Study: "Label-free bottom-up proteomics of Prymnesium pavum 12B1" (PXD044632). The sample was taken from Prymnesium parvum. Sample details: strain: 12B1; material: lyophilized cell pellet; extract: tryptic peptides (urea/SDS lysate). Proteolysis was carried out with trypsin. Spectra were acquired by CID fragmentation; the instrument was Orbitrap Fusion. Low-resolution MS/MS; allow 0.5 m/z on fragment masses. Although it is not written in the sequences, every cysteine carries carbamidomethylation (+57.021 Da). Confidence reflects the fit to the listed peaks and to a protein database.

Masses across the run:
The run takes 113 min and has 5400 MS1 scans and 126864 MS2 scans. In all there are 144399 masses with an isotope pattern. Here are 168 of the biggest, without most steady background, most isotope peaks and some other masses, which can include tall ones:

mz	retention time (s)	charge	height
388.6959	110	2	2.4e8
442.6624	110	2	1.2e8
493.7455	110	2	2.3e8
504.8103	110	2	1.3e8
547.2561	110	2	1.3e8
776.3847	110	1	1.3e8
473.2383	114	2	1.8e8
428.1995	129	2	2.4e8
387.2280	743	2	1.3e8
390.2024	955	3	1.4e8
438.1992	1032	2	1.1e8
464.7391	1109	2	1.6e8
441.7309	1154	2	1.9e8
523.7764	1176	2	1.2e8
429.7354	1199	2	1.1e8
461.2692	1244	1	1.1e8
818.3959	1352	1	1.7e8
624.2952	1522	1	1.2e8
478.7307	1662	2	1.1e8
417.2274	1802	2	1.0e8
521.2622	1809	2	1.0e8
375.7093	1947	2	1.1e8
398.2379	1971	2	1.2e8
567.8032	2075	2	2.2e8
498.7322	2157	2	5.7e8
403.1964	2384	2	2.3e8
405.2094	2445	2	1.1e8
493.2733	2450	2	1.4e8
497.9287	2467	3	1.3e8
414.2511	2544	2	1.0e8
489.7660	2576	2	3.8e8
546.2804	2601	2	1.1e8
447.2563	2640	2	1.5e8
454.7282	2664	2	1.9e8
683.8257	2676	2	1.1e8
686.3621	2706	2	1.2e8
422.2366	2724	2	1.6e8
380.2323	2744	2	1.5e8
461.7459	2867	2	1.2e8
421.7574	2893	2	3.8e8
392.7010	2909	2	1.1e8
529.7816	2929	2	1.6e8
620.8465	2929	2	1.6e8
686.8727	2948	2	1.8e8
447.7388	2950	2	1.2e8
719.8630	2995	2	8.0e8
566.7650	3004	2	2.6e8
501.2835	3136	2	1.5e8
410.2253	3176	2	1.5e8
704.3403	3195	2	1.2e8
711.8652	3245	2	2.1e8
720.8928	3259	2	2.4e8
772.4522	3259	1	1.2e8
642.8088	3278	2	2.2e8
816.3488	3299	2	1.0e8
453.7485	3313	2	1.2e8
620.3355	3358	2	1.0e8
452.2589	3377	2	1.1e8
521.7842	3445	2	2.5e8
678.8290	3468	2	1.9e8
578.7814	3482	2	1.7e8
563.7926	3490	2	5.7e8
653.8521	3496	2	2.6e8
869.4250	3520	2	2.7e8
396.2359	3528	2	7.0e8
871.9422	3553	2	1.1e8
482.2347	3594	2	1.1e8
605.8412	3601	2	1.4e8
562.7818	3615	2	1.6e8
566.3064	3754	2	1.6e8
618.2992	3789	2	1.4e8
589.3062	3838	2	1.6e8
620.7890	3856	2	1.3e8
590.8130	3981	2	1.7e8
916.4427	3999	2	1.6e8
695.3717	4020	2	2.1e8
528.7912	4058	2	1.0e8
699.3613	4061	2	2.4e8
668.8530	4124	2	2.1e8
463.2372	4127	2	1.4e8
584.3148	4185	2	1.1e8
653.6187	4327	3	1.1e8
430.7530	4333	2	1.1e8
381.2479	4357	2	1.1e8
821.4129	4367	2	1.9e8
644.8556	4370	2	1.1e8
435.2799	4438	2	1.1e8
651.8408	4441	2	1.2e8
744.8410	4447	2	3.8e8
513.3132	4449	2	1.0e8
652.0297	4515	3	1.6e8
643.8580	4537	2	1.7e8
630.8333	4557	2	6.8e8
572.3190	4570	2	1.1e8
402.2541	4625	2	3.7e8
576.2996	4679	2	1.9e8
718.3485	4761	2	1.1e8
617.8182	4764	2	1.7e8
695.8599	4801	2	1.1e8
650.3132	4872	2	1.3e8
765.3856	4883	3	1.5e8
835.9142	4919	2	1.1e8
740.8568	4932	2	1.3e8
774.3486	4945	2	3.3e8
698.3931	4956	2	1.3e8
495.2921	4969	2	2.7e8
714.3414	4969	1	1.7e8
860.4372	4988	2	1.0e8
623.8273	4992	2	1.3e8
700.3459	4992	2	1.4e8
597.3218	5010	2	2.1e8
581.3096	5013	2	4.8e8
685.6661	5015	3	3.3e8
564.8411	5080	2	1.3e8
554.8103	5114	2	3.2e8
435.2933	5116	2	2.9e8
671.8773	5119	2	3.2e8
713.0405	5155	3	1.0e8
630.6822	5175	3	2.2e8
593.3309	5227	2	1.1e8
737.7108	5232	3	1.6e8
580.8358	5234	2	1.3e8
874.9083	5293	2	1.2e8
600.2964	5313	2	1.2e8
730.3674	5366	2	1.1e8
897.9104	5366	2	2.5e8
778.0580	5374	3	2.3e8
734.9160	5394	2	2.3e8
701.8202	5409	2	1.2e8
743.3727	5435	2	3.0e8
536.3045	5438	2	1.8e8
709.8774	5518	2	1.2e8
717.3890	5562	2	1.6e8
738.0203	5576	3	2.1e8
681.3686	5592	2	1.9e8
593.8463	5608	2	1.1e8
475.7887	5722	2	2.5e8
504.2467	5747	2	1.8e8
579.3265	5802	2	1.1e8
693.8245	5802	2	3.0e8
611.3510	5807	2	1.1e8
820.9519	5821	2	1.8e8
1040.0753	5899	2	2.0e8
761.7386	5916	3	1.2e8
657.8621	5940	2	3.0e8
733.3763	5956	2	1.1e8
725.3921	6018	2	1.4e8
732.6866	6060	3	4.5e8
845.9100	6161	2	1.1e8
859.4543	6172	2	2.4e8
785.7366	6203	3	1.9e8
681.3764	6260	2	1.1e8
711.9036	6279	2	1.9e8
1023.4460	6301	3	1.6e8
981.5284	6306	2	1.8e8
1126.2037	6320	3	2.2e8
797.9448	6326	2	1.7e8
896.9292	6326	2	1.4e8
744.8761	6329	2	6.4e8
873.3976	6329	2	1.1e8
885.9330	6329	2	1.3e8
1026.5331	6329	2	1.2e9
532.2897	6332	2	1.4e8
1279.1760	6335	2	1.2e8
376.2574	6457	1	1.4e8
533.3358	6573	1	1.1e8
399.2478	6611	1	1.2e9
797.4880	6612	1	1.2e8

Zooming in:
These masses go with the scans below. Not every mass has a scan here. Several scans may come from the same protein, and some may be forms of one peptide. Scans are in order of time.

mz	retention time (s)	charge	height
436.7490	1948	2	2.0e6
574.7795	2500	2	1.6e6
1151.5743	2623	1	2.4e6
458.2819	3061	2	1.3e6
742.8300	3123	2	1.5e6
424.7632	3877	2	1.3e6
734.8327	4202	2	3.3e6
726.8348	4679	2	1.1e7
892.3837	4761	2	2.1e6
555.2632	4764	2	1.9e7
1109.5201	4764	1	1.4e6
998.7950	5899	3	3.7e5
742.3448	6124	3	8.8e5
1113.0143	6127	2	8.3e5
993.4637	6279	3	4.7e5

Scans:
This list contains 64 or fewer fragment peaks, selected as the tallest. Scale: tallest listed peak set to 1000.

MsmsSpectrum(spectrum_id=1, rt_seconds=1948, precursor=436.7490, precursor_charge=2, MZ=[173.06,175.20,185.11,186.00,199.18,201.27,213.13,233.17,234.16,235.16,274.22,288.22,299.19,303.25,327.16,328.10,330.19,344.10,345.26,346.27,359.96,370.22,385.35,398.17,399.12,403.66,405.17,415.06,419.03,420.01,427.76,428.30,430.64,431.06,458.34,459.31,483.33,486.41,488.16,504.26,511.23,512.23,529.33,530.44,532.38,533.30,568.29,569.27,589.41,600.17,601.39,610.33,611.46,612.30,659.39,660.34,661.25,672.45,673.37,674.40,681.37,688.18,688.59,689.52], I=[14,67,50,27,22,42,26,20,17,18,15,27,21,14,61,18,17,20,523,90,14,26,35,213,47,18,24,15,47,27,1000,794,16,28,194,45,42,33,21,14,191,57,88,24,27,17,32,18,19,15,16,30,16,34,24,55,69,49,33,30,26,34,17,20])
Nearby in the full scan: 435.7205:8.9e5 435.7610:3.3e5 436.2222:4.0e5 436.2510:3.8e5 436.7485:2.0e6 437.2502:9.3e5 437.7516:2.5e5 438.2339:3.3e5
Fragment matches: y1 +R (175.20); y2 +L (288.22); y3 +G (345.26); y4 +I (458.34); y5 +A (529.33); b4 (344.10); b5-NH3 (398.17); b6-NH3 (511.23); b7-NH3 (568.29); b8-NH3 (681.37); p-H2O++ (427.76); b5-NH3 isotope (399.12); y4 isotope (459.31); b6-NH3 isotope (512.23); y5 isotope (530.44)
Putative IDs:
1) QGSAAIGLR (high)
Source protein: Proteasome alpha-type subunits domain-containing protein (AB1Y20_015316, A0AB34JZS9)

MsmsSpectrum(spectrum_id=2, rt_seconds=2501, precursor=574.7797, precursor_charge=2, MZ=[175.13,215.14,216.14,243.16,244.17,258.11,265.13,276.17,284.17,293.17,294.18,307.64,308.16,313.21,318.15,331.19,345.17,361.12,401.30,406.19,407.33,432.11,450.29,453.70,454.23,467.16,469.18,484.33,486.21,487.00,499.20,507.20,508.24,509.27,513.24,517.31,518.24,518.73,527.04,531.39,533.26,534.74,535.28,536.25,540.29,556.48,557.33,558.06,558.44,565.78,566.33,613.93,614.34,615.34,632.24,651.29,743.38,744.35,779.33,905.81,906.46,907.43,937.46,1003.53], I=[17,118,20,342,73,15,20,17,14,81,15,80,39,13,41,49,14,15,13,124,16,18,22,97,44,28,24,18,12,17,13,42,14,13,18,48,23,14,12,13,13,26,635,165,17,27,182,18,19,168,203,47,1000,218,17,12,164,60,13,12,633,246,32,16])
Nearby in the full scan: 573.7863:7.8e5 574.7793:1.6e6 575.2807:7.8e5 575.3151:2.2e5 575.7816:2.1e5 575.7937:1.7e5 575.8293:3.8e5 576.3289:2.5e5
Fragment matches: y6 (614.34); y6++ (307.64); y7 +E (743.38); y8 +Y (906.46); y8++ (453.70); b2 +IE (243.16); b3 +Y (406.19); b4 +E (535.28); a2 (215.14); a4 (507.20); p-H2O++ (565.78); b3 isotope (407.33); b4 isotope (536.25); y6 isotope (615.34); y7 isotope (744.35); y8 isotope (907.43)
Putative IDs:
1) IEYEPPSGTR (very high)
Source protein: histidine--tRNA ligase (AB1Y20_017612, A0AB34JPY8)

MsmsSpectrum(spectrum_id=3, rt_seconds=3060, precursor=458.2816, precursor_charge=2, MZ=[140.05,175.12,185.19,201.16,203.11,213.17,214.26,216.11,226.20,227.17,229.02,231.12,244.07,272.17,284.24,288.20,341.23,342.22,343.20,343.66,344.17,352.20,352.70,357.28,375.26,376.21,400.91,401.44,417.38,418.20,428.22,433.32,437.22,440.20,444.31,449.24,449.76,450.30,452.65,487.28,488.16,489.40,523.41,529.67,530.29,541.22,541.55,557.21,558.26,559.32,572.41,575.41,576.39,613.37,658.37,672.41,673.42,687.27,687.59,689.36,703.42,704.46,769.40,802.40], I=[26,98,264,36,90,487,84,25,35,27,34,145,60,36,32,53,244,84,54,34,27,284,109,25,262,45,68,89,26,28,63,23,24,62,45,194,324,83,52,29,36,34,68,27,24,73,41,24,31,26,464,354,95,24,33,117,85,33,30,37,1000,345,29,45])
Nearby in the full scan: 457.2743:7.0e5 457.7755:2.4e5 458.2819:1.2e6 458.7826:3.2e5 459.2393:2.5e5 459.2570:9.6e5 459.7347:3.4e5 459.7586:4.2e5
Fragment matches: y1 +R (175.12); y2 +I (288.20); y3 +S (375.26); y5 +SL (575.41); y6 +Q (703.42); y6++ (352.20); y7 +V (802.40); b2 +IV (213.17); b3 +Q (341.23); b4 +S (428.22); y3-H2O (357.28); b5-H2O (523.41); a2 (185.19); p-H2O++ (449.76); y3 isotope (376.21); y5 isotope (576.39); y6 isotope (704.46)
Putative IDs:
1) IVQSLSIR (very high)
Source protein: histidine--tRNA ligase (AB1Y20_017612, A0AB34JPY8)

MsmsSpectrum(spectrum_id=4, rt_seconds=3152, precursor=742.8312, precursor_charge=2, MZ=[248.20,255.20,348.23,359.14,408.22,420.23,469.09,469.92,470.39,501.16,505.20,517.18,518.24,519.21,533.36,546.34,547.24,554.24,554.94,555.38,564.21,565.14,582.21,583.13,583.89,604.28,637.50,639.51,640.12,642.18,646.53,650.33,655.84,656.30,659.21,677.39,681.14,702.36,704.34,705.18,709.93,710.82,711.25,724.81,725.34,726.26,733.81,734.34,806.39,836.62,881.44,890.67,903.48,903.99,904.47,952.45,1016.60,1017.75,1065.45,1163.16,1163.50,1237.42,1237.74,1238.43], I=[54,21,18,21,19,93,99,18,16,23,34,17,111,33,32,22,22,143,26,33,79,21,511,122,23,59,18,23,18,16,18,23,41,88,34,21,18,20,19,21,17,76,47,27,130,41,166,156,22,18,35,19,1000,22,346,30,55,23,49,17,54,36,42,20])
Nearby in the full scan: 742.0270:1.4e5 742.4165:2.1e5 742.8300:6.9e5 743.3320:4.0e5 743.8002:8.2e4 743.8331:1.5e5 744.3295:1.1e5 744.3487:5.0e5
Fragment matches: y2 +TK (248.20); y4 +GD (420.23); y5 +L (533.36); y6 +A (604.28); y8 +SD (806.39); y9 +P (903.48); y10 +I (1016.60); y11 +M(+15.99) (1163.50); y12++ +M(+15.99) (656.30); b4 (469.09); b5 +I (582.21); b8 +PSD (881.44); b9 +A (952.45); b10 +L (1065.45); b12 +GD (1237.42); y7-NH3 (702.36); b5-H2O (564.21); a5 (554.24); p-H2O++ (733.81); b4 isotope (469.92); b5-H2O isotope (565.14); b5 isotope (583.13); y10 isotope (1017.75)
Putative IDs:
1) SSM(+15.99)M(+15.99)IPSDALGDTK (very high)
Source protein: Glutathione peroxidase (AB1Y20_021876, A0AB34JJK8)

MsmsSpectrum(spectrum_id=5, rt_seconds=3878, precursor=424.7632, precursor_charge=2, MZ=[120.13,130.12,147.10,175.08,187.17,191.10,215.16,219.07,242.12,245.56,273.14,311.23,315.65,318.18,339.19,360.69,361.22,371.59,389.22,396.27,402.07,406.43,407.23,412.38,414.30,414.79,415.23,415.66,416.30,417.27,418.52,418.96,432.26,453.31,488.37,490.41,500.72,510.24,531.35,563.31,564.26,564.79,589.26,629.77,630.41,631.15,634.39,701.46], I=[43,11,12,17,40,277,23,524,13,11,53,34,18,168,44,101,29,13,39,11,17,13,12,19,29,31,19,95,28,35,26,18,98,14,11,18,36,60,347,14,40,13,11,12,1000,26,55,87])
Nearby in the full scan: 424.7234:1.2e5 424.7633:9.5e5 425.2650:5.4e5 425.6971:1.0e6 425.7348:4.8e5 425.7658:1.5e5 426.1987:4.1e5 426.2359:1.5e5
Fragment matches: y3 +TLK (361.22); y4 +A (432.26); y5 +V (531.35); y6 +V (630.41); y7 +A (701.46); b2 +FA (219.07); b3 +V (318.18); b4 +V (417.27); y4-H2O (414.30); a2 (191.10); a4 (389.22); p-H2O++ (415.66)
Putative IDs:
1) FAVVATLK (very high)
Source protein: Proteasome alpha-type subunits domain-containing protein (AB1Y20_015316, A0AB34JZS9)

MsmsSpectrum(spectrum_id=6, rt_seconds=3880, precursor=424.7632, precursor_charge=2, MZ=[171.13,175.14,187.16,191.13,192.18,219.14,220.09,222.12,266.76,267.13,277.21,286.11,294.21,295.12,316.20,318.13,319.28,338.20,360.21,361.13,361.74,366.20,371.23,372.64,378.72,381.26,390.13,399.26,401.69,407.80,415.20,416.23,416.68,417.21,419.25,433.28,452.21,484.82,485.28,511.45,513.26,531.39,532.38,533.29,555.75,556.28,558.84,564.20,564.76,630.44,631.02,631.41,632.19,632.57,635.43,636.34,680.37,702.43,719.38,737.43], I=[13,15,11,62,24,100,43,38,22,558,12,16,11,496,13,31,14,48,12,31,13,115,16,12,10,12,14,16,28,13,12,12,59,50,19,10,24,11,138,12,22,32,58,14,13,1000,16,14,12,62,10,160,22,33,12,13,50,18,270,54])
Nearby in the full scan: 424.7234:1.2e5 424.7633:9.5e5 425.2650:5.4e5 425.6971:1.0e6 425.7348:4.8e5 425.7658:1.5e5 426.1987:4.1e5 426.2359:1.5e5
Same precursor as scan 5 and at about the same time. Recurring here: scan 5's b2, b3, b4, y3, y5 and y6.
Fragment matches: y3 +TLK (361.13); y5 +VA (531.39); y6 +V (630.44); b2 +FA (219.14); b3 +V (318.13); b4 +V (417.21); y5-H2O (513.26); a2 (191.13)
Putative IDs:
1) FAVVATLK (high)
Source protein: Proteasome alpha-type subunits domain-containing protein (AB1Y20_015316, A0AB34JZS9)

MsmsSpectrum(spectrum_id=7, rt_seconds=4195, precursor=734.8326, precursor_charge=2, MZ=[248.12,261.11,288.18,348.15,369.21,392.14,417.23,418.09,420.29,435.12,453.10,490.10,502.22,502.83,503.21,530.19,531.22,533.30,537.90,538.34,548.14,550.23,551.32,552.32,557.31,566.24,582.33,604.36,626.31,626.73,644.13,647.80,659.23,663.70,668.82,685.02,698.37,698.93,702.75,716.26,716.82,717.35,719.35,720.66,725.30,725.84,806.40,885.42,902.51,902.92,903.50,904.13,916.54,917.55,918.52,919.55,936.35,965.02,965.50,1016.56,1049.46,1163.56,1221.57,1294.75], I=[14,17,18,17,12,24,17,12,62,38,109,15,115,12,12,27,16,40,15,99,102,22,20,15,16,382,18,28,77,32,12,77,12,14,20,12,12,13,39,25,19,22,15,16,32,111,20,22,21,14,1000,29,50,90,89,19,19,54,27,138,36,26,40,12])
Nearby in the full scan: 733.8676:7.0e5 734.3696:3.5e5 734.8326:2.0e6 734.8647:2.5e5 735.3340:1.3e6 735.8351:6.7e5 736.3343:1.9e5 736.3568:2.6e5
Against scan 4, this peptide measures about 16.00 Da lighter. Recurring here: scan 4's y4, y5, y6, y8, y9, y10 and y11. Shifted by that mass: scan 4's b4 to 453.10, b5 to 566.24, b10 to 1049.46, b12 to 1221.57.
Fragment matches: y4 (420.29); y5 +L (533.30); y6 +A (604.36); y8 +SD (806.40); y9 +P (903.50); y10 +I (1016.56); y11 +M(+15.99) (1163.56); y12++ +M (647.80); b4 (453.10); b5 +I (566.24); b10 (1049.46); b12 +GD (1221.57); y9-H2O (885.42); b4-H2O (435.12); b5-H2O (548.14); a5 (538.34); p-H2O++ (725.84)
Putative IDs:
1) SSMM(+15.99)IPSDALGDTK (very high)
Source protein: Glutathione peroxidase (AB1Y20_021876, A0AB34JJK8)

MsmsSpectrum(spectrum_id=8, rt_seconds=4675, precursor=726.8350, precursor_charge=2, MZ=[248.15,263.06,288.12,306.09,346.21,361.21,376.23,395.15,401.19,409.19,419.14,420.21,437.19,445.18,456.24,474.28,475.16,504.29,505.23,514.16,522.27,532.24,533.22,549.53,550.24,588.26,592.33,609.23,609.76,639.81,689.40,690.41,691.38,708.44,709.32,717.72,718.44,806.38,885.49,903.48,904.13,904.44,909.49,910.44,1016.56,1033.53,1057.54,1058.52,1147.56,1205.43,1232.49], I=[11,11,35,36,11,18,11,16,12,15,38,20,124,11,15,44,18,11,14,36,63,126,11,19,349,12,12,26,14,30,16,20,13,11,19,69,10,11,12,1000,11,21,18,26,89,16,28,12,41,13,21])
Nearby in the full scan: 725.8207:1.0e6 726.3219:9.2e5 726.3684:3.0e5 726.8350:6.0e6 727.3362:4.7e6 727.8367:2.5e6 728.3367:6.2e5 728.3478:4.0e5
Relative to scan 7, this peptide measures about 16.00 Da lighter. Recurring here: scan 7's y9 and y10. Moved by the same mass, divided by the ion's charge: that scan's b4 to 437.19, b5 to 550.24, y11 to 1147.56, y12++ to 639.81.
Fragment matches: y9 (903.48); y10 +I (1016.56); y11 +M (1147.56); y12++ +M (639.81); b3 +SSM (306.09); b4 +M (437.19); b5 +I (550.24); b3-H2O (288.12); b4-H2O (419.14); b5-H2O (532.24); a5 (522.27); p-H2O++ (717.72)
Putative IDs:
1) SSMMIPSDALGDTK (very high)
Source protein: Glutathione peroxidase (AB1Y20_021876, A0AB34JJK8)

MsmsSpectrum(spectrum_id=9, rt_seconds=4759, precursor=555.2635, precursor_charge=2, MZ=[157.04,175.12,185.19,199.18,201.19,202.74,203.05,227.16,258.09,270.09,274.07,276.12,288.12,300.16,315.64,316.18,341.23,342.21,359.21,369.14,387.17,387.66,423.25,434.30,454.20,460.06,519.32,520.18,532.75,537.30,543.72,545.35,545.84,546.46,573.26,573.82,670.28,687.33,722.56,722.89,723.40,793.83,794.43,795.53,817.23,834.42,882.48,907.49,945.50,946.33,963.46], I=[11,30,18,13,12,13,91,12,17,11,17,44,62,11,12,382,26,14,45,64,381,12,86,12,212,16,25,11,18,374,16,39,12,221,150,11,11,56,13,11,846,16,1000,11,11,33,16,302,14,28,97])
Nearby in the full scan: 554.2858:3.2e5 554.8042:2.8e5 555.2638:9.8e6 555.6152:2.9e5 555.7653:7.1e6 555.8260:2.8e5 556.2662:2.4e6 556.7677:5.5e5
Fragment matches: y2 +EK (276.12); y3 +F (423.25); y4 +N (537.30); y5 +W (723.40); y6 +A (794.43); y7 +I (907.49); y7++ (454.20); b2 +SD (203.05); b3 +I (316.18); b4 +A (387.17); b5 +W (573.26); b6 +N (687.33); b7 +F (834.42); b8 +E (963.46); y4-H2O (519.32); b4-H2O (369.14); b8-NH3 (946.33); a2 (175.12); a3 (288.12); a4 (359.21); a5 (545.35); p-H2O++ (546.46); y4-H2O isotope (520.18); y6 isotope (795.53)
Putative IDs:
1) SDIAWNFEK (very high)
Source protein: Glutathione peroxidase (AB1Y20_021876, A0AB34JJK8)

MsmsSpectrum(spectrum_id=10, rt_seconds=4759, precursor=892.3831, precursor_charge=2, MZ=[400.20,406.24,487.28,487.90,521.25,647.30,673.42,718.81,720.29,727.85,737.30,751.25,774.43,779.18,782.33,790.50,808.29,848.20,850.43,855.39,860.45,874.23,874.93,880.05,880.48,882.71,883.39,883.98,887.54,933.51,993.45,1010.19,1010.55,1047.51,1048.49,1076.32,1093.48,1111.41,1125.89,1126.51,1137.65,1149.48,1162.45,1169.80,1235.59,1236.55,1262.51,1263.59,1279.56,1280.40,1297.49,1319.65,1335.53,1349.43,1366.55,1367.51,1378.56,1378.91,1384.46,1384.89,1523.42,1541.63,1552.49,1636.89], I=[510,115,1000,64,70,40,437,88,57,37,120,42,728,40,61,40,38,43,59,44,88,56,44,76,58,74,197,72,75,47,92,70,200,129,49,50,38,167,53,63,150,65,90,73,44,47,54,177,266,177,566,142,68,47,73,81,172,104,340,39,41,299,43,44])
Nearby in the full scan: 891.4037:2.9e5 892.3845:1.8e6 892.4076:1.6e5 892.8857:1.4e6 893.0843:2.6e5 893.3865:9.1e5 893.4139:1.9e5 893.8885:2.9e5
Fragment matches: y4 (400.20); y5 +S (487.28); y6 +W (673.42); y7 +T (774.43); y8 +I (887.54); y9 +C (1047.51); y10 +D (1162.45); y11 +T (1263.59); y12 +D (1378.56); y13 +Y (1541.63); b3 +NQY (406.24); b4 +D (521.25); b6 +TD (737.30); b8 +CI (1010.55); b9 +T (1111.41); b10 +W (1297.49); b11 +S (1384.46); b6-NH3 (720.29); b8-NH3 (993.45); b9-H2O (1093.48); b10-H2O (1279.56); b11-H2O (1366.55); b11-NH3 (1367.51); p-H2O++ (883.39); y9 isotope (1048.49); b10-H2O isotope (1280.40)
Putative IDs:
1) NQYDTDCITWSPAGR (very high)
Source protein: Proteasome alpha-type subunits domain-containing protein (AB1Y20_015316, A0AB34JZS9)

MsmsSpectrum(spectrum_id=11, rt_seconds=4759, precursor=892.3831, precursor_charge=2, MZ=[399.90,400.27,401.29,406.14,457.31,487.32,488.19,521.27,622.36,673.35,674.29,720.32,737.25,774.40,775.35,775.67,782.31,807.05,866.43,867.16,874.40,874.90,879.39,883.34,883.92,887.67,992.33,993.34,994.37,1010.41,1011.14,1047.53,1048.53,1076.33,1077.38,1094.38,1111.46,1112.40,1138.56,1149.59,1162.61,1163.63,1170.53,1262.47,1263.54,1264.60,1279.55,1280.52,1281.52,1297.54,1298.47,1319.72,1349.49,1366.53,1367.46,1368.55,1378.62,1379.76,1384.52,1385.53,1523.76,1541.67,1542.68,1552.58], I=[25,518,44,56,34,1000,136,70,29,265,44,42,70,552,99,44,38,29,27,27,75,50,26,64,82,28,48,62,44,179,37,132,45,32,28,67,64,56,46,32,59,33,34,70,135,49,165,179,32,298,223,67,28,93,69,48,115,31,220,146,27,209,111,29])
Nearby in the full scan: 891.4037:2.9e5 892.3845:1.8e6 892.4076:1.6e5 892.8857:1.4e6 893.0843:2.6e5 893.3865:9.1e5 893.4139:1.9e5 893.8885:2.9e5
Same precursor as scan 10 and at about the same time. Recurring here: scan 10's y5, y6, y7, y9, y10, y11, y12 and y13.
Fragment matches: y4 (400.27); y5 +S (487.32); y6 +W (673.35); y7 +T (774.40); y9 +CI (1047.53); y10 +D (1162.61); y11 +T (1263.54); y12 +D (1378.62); y13 +Y (1541.67); b3 +NQY (406.14); b4 +D (521.27); b5 +T (622.36); b6 +D (737.25); b8 +CI (1010.41); b9 +T (1111.46); b10 +W (1297.54); b11 +S (1384.52); b13 +PA (1552.58); y13-H2O (1523.76); b6-NH3 (720.32); b7-H2O (879.39); b8-H2O (992.33); b8-NH3 (993.34); b9-NH3 (1094.38); b10-H2O (1279.55); b10-NH3 (1280.52); b11-H2O (1366.53); y4 isotope (401.29); y5 isotope (488.19); y6 isotope (674.29); y7 isotope (775.35); b8-NH3 isotope (994.37); y9 isotope (1048.53); b9 isotope (1112.40); y10 isotope (1163.63); y11 isotope (1264.60); b10-NH3 isotope (1281.52); b10 isotope (1298.47); y12 isotope (1379.76); b11 isotope (1385.53); y13 isotope (1542.68)
Putative IDs:
1) NQYDTDCITWSPAGR (very high)
Source protein: Proteasome alpha-type subunits domain-containing protein (AB1Y20_015316, A0AB34JZS9)

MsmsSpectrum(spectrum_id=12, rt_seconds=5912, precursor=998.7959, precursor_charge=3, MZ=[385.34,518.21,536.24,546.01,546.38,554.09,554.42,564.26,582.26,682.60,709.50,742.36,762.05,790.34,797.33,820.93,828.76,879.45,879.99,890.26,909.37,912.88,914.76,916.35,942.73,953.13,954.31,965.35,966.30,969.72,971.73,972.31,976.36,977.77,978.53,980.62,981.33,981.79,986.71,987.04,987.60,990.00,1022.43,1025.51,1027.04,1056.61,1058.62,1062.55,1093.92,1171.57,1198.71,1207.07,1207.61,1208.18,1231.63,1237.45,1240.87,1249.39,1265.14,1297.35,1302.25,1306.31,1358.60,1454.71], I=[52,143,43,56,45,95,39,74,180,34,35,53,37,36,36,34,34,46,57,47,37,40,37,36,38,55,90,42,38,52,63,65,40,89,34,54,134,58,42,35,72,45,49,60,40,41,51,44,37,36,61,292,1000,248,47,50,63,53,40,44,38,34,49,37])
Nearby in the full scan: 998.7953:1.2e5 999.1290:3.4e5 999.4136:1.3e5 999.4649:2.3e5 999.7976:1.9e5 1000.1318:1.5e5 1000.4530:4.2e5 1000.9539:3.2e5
Fragment matches: y3 +LPR (385.34); y6 +ALI (682.60); y9 +DID (1025.51); y16++ (879.45); y23++ (1207.07); b5 (582.26); b12 (1237.45); b5-H2O (564.26); a5 (554.09)
Putative IDs:
1) SSM(+15.99)M(+15.99)IPSDALGDTKGNGCDDIDALILPR (high)
Source protein: Glutathione peroxidase (AB1Y20_021876, A0AB34JJK8)

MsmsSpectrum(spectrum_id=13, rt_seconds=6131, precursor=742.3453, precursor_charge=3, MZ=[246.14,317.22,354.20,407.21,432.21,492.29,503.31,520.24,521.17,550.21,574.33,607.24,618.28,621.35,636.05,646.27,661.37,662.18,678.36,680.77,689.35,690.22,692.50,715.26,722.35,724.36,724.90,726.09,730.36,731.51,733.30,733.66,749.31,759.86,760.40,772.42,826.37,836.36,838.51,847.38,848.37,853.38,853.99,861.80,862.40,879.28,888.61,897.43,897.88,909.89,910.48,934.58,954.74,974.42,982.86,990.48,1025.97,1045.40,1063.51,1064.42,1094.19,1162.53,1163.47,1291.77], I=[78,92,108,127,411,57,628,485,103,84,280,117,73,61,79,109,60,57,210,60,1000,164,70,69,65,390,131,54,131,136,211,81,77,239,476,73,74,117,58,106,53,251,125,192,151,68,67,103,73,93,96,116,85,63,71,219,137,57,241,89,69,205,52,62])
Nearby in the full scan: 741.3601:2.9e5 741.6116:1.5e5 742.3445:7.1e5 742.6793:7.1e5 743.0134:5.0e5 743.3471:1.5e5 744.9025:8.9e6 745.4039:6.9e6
Fragment matches: y2 +AR (246.14); y3 +A (317.22); y4 +D (432.21); y5 +A (503.31); y6 +A (574.33); y7 +D (689.35); y8 +A (760.40); y9 +S (847.38); y10 +S (934.58); y19++ (909.89); b4 (407.21); b5 +I (520.24); b6 +S (607.24); b7 +A (678.36); b8 +A (749.31); b9 +S (836.36); b13 (1291.77); b13++ (646.27); b15++ +SS (733.30); b17++ +AD (826.37); b18++ +A (861.80); b19++ +A (897.43); b21++ +DA (990.48); b22++ +A (1025.97); b14-H2O++ (680.77); b15-H2O++ (724.36); b16-H2O++ (759.86); b19-H2O++ (888.61); a5 (492.29); y11 or b11 (1063.51); y12 or b12 (1162.53); b5 isotope (521.17); y7 isotope (690.22); y9 isotope (848.37)
Putative IDs:
1) GDYAISAASNLVESSADAADAAR (very high)
Source protein: histidine--tRNA ligase (AB1Y20_017612, A0AB34JPY8)

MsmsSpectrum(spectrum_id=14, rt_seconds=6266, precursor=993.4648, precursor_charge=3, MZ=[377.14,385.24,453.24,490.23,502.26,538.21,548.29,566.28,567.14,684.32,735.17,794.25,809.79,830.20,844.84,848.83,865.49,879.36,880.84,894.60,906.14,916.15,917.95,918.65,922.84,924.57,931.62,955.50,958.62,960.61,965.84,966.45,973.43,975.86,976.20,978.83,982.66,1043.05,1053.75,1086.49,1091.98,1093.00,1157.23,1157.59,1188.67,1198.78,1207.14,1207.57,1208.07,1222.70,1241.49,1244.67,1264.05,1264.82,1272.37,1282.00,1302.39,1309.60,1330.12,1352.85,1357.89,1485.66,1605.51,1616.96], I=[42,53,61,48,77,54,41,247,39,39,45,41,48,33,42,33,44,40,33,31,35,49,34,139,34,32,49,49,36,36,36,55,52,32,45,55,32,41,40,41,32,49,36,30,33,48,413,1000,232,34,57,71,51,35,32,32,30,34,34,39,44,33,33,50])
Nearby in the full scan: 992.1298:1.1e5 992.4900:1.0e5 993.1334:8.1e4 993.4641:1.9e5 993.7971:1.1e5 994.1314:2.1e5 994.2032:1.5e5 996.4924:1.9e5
Fragment matches: y3 +LPR (385.24); y12 (1357.89); y23++ (1207.57); b4 (453.24); b5 +I (566.28); b8 +PSD (865.49); b5-H2O (548.29); b9-H2O (918.65); b5 isotope (567.14)
Putative IDs:
1) SSM(+15.99)MIPSDALGDTKGNGCDDIDALILPR (low)
2) SSMM(+15.99)IPSDALGDTKGNGCDDIDALILPR (low)
Source protein: Glutathione peroxidase (AB1Y20_021876, A0AB34JJK8)

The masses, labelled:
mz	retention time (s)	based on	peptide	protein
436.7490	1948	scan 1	QGSAAIGLR	Proteasome alpha-type subunits domain-containing protein (A0AB34JZS9)
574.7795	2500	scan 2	IEYEPPSGTR	histidine--tRNA ligase (A0AB34JPY8)
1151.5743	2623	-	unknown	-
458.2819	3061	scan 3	IVQSLSIR	histidine--tRNA ligase (A0AB34JPY8)
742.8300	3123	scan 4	SSM(+15.99)M(+15.99)IPSDALGDTK	Glutathione peroxidase (A0AB34JJK8)
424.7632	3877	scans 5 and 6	FAVVATLK	Proteasome alpha-type subunits domain-containing protein (A0AB34JZS9)
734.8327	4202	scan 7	SSMM(+15.99)IPSDALGDTK	Glutathione peroxidase (A0AB34JJK8)
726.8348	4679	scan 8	SSMMIPSDALGDTK	Glutathione peroxidase (A0AB34JJK8)
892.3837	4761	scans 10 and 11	NQYDTDCITWSPAGR	Proteasome alpha-type subunits domain-containing protein (A0AB34JZS9)
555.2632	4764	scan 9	SDIAWNFEK	Glutathione peroxidase (A0AB34JJK8)
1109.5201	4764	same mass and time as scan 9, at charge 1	SDIAWNFEK	Glutathione peroxidase (A0AB34JJK8)
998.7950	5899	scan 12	SSM(+15.99)M(+15.99)IPSDALGDTKGNGCDDIDALILPR	Glutathione peroxidase (A0AB34JJK8)
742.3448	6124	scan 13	GDYAISAASNLVESSADAADAAR	histidine--tRNA ligase (A0AB34JPY8)
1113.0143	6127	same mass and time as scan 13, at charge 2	GDYAISAASNLVESSADAADAAR	histidine--tRNA ligase (A0AB34JPY8)
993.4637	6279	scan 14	SSM(+15.99)MIPSDALGDTKGNGCDDIDALILPR (site uncertain)	Glutathione peroxidase (A0AB34JJK8)

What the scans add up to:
- Scans 1, 5, 6, 10 and 11: 3 peptides of Proteasome alpha-type subunits domain-containing protein (AB1Y20_015316, A0AB34JZS9). These scans cover residues 4-18, 31-39 and 43-50 of its 271 residues.
- Scans 2, 3 and 13: 3 peptides of histidine--tRNA ligase (AB1Y20_017612, A0AB34JPY8). These scans cover residues 107-129, 215-224 and 430-437 of its 656 residues.
- Scans 4, 7, 8, 9, 12 and 14: 3 peptides of Glutathione peroxidase (AB1Y20_021876, A0AB34JJK8). These scans cover residues 74-101 and 118-126 of its 156 residues.